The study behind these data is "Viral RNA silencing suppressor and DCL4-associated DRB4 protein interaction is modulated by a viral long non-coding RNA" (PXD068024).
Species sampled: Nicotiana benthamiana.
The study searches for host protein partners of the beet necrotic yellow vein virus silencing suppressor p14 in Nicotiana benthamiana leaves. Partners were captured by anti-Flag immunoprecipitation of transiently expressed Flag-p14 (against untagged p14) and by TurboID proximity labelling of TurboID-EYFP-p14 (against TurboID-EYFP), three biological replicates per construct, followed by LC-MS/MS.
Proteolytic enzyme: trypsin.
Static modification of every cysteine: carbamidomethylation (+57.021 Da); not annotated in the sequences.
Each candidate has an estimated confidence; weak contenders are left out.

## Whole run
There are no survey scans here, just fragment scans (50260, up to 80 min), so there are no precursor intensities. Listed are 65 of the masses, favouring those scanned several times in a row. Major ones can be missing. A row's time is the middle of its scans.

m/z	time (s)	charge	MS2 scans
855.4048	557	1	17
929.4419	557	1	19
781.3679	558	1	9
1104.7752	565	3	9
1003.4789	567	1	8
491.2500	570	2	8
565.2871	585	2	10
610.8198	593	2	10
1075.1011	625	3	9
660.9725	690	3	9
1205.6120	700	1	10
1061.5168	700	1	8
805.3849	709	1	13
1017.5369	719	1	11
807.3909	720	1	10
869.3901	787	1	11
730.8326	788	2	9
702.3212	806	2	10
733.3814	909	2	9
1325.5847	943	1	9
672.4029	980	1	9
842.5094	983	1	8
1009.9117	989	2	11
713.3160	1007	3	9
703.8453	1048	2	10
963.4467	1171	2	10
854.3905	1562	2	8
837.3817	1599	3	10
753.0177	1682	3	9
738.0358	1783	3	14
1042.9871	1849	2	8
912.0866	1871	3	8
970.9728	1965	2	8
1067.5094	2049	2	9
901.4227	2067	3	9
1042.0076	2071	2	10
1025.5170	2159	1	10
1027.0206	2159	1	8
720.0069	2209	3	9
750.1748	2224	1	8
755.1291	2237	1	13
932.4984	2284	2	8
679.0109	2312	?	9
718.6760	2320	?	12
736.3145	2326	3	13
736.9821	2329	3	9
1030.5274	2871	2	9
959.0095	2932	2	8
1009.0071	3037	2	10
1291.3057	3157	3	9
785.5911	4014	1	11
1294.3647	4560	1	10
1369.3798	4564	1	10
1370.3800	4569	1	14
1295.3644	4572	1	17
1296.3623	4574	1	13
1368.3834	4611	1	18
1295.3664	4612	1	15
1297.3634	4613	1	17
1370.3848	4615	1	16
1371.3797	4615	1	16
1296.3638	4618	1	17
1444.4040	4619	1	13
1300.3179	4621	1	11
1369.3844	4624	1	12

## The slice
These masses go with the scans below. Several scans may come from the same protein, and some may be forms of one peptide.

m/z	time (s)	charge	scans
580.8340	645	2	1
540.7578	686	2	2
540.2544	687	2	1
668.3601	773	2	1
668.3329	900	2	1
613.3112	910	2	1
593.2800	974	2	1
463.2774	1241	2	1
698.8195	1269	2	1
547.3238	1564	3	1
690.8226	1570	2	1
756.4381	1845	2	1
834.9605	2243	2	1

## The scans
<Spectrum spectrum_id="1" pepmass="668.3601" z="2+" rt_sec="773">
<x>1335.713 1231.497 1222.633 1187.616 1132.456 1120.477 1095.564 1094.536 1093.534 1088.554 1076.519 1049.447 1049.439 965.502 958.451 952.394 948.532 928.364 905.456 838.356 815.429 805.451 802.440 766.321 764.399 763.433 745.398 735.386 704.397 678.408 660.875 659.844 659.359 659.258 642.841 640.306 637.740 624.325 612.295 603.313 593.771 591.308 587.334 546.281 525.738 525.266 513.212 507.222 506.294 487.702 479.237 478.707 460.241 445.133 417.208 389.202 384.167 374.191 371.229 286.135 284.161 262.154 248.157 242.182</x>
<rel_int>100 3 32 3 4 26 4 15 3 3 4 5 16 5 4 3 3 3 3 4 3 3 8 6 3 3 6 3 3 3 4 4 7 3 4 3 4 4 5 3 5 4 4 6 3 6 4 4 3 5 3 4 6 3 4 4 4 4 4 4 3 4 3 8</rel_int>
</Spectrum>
Labelled peaks: 248.16 (y(2)), 460.24 (y(4)), 745.40 (y(7)), 802.44 (y(8)), 965.50 (y(9)), 1094.54 (y(10)), 1222.63 (y(11)), 242.18 (b(2)), 371.23 (b(3)), 591.31 (b(5)), 704.40 (b(6)), 805.45 (b(7)), 1088.55 (b(10)), 1076.52 (y(10)-18), 603.31 (y(11)-17^2), 659.36 (precursor-18^2), 659.84 (precursor-17^2), 1335.71 (precursor)
Rank 1: IKEYGITAPDTK
Confidence: 99%
Alternatives: none in contention

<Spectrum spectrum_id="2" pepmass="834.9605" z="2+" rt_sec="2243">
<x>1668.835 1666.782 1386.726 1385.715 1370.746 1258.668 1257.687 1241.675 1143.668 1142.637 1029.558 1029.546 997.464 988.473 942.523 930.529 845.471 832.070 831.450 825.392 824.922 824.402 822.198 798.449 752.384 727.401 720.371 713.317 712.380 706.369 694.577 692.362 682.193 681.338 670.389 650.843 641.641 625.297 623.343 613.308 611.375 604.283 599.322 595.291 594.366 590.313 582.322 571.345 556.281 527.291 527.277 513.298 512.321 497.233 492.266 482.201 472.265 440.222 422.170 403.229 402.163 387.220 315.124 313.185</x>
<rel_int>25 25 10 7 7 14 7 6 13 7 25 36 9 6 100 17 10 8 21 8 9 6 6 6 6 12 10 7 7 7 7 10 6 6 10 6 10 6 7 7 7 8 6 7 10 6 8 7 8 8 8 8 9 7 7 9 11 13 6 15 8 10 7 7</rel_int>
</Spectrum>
Labelled peaks: 403.23 (y(3)), 845.47 (y(7)), 942.52 (y(8)), 1029.56 (y(9)), 1142.64 (y(10)), 1257.69 (y(11)), 1385.72 (y(12)), 527.28 (b(5)), 727.40 (b(7)), 720.37 (y(13)-17^2), 623.34 (b(6)-17), 313.19 (internal-IAQ), 1386.73 (y(12)+i)
Rank 1: VIAQDLSPESLLVER
Confidence: 95%
Alternatives: none in contention

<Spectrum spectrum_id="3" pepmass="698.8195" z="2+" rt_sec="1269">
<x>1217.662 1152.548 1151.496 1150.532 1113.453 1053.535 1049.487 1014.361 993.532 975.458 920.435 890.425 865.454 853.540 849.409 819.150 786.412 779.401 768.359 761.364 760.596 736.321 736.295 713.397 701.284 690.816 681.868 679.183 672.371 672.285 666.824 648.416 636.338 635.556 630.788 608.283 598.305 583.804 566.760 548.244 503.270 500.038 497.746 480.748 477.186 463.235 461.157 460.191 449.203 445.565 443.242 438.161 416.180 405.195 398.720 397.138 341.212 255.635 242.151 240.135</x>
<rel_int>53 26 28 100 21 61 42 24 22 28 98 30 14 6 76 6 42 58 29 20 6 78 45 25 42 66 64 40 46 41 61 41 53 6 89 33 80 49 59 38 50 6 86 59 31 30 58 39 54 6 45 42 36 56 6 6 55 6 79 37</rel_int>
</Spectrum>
Labelled peaks: 405.20 (y(3)), 736.32 (y(6)), 849.41 (y(7)), 920.44 (y(8)), 1049.49 (y(9)), 1150.53 (y(10)), 548.24 (b(5)), 566.76 (y(10)-18^2), 666.82 (precursor-64^2)
Rank 1: M(ox)VTEALEAMEEK
Confidence: 99%
Alternatives: none in contention

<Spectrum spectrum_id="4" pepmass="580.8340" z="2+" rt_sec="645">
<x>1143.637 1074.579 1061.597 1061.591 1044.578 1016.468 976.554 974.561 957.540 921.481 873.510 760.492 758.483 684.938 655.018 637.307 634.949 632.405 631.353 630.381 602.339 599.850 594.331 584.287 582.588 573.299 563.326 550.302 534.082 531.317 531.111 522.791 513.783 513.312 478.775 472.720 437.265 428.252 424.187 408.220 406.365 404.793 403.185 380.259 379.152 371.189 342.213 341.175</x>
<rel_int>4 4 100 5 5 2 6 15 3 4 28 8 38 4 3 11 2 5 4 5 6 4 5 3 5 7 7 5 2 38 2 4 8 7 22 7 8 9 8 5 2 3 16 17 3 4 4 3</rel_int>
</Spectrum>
Labelled peaks: 531.32 (y(5)), 630.38 (y(6)), 758.48 (y(7)), 873.51 (y(8)), 437.27 (y(8)^2), 974.56 (y(9)), 1061.60 (y(10)), 403.19 (b(4)), 513.31 (y(5)-18), 428.25 (y(8)-18^2), 957.54 (y(9)-17), 478.78 (y(9)-18^2), 1044.58 (y(10)-17), 522.79 (y(10)-17^2)
Rank 1: VSTDKVASVVR
Confidence: 99%
Alternatives: none in contention

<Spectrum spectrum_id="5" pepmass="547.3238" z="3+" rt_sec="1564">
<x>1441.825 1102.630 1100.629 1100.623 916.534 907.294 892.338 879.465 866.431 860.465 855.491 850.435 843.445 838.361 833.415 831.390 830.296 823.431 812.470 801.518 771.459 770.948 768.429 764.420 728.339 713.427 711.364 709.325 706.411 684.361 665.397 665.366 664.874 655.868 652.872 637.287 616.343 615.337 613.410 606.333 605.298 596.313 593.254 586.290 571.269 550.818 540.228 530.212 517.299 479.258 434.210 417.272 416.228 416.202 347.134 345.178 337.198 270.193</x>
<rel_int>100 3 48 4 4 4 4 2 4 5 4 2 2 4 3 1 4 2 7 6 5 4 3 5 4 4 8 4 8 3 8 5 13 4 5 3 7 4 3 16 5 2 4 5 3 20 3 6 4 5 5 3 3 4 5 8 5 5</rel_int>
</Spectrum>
Labelled peaks: 801.52 (y(8)), 1100.63 (y(11)), 550.82 (y(11)^2), 615.34 (y(12)^2), 664.87 (y(13)^2), 1441.83 (y(14)), 770.95 (y(15)^2), 606.33 (y(12)-18^2), 655.87 (y(13)-18^2), 706.41 (b(7)-18)
Rank 1: VVIVEPSDTVLAAAKK
Confidence: 90%
Alternatives: none in contention

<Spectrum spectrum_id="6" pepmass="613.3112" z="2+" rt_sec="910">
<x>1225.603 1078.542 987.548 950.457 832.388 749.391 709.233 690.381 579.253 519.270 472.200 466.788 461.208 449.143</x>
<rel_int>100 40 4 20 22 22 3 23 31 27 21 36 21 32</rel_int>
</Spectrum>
Labelled peaks: 519.27 (y(4)), 749.39 (y(6)), 1078.54 (y(9)), 950.46 (b(8)), 461.21 (internal-TDLM)
Rank 1: FTDLMVKDEK
Confidence: 90%
Alternatives: none in contention

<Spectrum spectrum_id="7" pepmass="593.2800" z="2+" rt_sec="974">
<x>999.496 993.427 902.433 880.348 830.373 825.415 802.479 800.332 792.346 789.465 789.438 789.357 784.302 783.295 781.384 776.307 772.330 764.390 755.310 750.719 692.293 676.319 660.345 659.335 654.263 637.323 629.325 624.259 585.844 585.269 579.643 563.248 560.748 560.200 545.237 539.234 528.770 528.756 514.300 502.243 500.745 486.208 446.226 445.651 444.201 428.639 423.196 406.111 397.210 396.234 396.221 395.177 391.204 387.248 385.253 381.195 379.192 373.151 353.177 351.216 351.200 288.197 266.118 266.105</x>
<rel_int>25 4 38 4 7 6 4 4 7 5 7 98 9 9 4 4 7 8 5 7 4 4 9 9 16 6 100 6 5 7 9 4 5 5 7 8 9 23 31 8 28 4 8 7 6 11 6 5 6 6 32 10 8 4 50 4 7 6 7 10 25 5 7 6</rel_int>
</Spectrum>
Labelled peaks: 385.25 (y(3)), 514.30 (y(4)), 629.33 (y(5)), 789.36 (y(6)), 395.18 (y(6)^2), 902.43 (y(7)), 999.50 (y(8)), 528.76 (y(9)^2), 397.21 (b(4)), 772.33 (y(6)-17), 266.12 (b(3)-18), 379.19 (b(4)-18), 539.23 (b(5)-18), 654.26 (b(6)-18), 783.30 (b(7)-18), 880.35 (b(8)-18), 993.43 (b(9)-18)
Rank 1: EGPLCDEPIR
Confidence: 99%
Alternatives: none in contention

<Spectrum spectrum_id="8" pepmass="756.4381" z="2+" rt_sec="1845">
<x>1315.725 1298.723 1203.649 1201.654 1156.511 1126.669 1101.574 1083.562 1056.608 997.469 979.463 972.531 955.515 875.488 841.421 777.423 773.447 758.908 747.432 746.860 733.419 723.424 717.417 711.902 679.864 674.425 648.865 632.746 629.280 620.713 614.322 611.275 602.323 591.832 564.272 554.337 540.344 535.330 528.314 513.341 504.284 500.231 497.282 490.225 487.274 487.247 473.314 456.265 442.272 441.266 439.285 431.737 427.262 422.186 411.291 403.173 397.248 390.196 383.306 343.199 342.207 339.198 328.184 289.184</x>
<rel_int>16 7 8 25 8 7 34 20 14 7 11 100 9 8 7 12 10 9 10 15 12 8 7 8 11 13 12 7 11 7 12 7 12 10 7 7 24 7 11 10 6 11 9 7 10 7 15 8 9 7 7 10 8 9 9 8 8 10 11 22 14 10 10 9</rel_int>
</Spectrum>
Labelled peaks: 289.18 (y(3)), 473.31 (y(5)), 875.49 (y(9)), 972.53 (y(10)), 1101.57 (y(11)), 411.29 (b(4)), 540.34 (b(5)), 343.20 (y(4)-17), 955.52 (y(10)-17), 1083.56 (y(11)-18), 591.83 (y(12)-18^2), 648.87 (y(13)-17^2), 747.43 (precursor-18^2), 441.27 (internal-VIVE), 500.23 (internal-PSDTV)
Rank 1: VVIVEPSDTVLAAAK
Confidence: 90%
Alternatives: none in contention

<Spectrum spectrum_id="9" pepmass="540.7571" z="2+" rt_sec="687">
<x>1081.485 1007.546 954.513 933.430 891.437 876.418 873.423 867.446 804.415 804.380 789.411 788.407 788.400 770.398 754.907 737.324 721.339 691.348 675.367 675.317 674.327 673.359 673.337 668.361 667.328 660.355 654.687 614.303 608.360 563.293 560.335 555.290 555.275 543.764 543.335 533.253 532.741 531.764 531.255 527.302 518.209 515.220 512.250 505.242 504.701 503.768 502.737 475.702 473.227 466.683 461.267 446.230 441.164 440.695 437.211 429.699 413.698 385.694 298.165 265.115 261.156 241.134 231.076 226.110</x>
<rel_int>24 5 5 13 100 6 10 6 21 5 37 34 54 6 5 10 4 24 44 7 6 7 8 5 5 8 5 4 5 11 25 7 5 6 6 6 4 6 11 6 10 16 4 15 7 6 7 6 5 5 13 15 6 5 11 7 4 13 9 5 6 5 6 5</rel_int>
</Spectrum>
Labelled peaks: 261.16 (y(2)), 461.27 (y(4)), 560.34 (y(5)), 675.37 (y(6)), 804.42 (y(7)), 891.44 (y(8)), 446.23 (y(8)^2), 873.42 (y(8)-18), 437.21 (y(8)-18^2), 502.74 (y(9)-18^2), 531.26 (precursor-18^2)
Rank 1: GMSEDVSINK selected as M+1
Confidence: 99%
Alternatives: none in contention

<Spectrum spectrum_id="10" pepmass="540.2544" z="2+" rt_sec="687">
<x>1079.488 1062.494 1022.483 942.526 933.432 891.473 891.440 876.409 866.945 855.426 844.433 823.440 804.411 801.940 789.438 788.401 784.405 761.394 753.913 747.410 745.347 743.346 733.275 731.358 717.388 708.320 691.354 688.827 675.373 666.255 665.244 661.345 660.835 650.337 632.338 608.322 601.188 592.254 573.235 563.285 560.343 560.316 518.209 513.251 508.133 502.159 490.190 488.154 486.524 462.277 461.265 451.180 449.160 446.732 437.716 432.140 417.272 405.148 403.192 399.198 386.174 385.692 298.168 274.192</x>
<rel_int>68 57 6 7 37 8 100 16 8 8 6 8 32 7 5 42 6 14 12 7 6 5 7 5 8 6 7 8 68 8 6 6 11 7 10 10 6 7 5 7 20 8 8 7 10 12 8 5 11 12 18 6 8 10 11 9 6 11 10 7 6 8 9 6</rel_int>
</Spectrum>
Labelled peaks: 461.27 (y(4)), 560.34 (y(5)), 675.37 (y(6)), 804.41 (y(7)), 891.44 (y(8)), 1022.48 (y(9)), 405.15 (b(4)), 437.72 (y(8)-17^2), 502.16 (b(5)-18)
Rank 1: GMSEDVSINK
Confidence: 99%
Alternatives: none in contention
Further peaks fit a co-eluting peptide: FGDESEQLR, 2+, precursor 540.75. Ions: 632.34 (y(5)), 665.24 (b(6)), 876.41 (y(7)), 933.43 (y(8))

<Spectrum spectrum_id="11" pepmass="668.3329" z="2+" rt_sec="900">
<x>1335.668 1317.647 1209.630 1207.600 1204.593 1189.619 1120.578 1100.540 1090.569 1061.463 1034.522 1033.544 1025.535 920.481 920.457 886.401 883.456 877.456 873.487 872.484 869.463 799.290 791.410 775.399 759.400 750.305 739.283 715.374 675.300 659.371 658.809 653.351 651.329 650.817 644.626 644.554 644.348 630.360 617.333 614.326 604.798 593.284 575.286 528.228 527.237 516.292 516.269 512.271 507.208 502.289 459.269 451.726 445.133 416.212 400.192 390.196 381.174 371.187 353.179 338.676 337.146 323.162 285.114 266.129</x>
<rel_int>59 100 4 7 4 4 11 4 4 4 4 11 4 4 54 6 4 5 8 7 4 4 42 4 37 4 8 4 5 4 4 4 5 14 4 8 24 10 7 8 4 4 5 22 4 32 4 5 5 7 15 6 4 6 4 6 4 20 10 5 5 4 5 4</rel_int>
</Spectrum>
Labelled peaks: 459.27 (y(4)), 516.29 (y(5)), 644.35 (y(6)), 791.41 (y(7)), 920.46 (y(8)), 1033.54 (y(9)), 1120.58 (y(10)), 1207.60 (y(11)), 416.21 (b(4)), 451.73 (y(8)-18^2), 285.11 (b(3)-18), 527.24 (b(5)-18), 528.23 (b(5)-17), 675.30 (b(6)-17), 1335.67 (precursor)
Rank 1: QSSIEFQGNAVR
Confidence: 99%
Alternatives: none in contention

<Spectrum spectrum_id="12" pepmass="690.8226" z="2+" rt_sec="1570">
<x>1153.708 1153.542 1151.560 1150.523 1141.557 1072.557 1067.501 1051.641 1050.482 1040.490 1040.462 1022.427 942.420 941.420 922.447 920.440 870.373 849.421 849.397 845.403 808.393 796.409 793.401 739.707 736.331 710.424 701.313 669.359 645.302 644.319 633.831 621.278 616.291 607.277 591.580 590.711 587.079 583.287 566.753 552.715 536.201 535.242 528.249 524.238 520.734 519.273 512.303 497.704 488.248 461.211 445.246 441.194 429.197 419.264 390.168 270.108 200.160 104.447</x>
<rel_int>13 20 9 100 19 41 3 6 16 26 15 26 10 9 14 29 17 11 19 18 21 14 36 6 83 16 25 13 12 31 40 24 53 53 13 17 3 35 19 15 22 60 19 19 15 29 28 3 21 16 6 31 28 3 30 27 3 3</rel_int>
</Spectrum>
Compared with scan 3, the neutral mass is about 15.99 Da lighter. Shared peaks include scan 3's y(6), y(7), y(8) and y(10).
Labelled peaks: 607.28 (y(5)), 736.33 (y(6)), 849.40 (y(7)), 920.44 (y(8)), 1150.52 (y(10)), 461.21 (b(4)), 845.40 (b(8)), 566.75 (y(10)-18^2), 616.29 (y(11)-18^2)
Rank 1: MVTEALEAMEEK
Confidence: 98%
Alternatives: none in contention

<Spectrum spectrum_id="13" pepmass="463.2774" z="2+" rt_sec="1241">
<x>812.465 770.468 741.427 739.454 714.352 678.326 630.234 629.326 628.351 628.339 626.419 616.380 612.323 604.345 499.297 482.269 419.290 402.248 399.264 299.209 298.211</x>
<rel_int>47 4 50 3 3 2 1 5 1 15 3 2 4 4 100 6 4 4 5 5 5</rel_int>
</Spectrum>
Labelled peaks: 402.25 (y(3)), 499.30 (y(4)), 628.34 (y(5)), 741.43 (y(6)), 812.47 (y(7)), 298.21 (b(3)), 482.27 (y(4)-17)
Rank 1: IALEPLNR
Confidence: 99%
Alternatives: none in contention

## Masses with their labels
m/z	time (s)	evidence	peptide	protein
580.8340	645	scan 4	VSTDKVASVVR	glycine--tRNA ligase (A0A1U7XSA6)
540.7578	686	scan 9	GMSEDVSINK selected as M+1	SNU114 homolog (A0A1U7Y0V7)
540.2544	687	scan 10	GMSEDVSINK	SNU114 homolog (A0A1U7Y0V7)
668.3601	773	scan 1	IKEYGITAPDTK	glycine--tRNA ligase (A0A1U7XSA6)
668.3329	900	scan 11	QSSIEFQGNAVR	glycine--tRNA ligase (A0A1U7XSA6)
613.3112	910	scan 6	FTDLMVKDEK	glycine--tRNA ligase (A0A1U7XSA6)
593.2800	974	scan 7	EGPLCDEPIR	SNU114 homolog (A0A1U7Y0V7)
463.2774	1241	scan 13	IALEPLNR	SNU114 homolog (A0A1U7Y0V7)
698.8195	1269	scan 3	M(ox)VTEALEAMEEK	glycine--tRNA ligase (A0A1U7XSA6)
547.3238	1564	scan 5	VVIVEPSDTVLAAAKK	CBS domain-containing protein CBSCBSPB1 (A0A1S3YEJ2)
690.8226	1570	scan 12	MVTEALEAMEEK	glycine--tRNA ligase (A0A1U7XSA6)
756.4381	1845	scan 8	VVIVEPSDTVLAAAK	CBS domain-containing protein CBSCBSPB1 (A0A1S3YEJ2)
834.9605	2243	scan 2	VIAQDLSPESLLVER	CBS domain-containing protein CBSCBSPB1 (A0A1S3YEJ2)

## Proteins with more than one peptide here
- Scans 1, 3, 4, 6, 11 and 12: 5 peptides of glycine--tRNA ligase (LOC104240647, A0A1U7XSA6, Nicotiana sylvestris). These scans cover residues 56-67, 193-202, 254-265, 510-521 and 692-702 of its 728 residues.
- Scans 2, 5 and 8: 3 peptides of CBS domain-containing protein CBSCBSPB1 (LOC107775348, A0A1S3YEJ2, Nicotiana tabacum). These scans cover residues 236-251 and 281-295 of its 549 residues.
- Scans 7, 9, 10 and 13: 3 peptides of SNU114 homolog (LOC104242211, A0A1U7Y0V7, Nicotiana sylvestris). These scans cover residues 790-799, 810-817 and 956-965 of its 987 residues.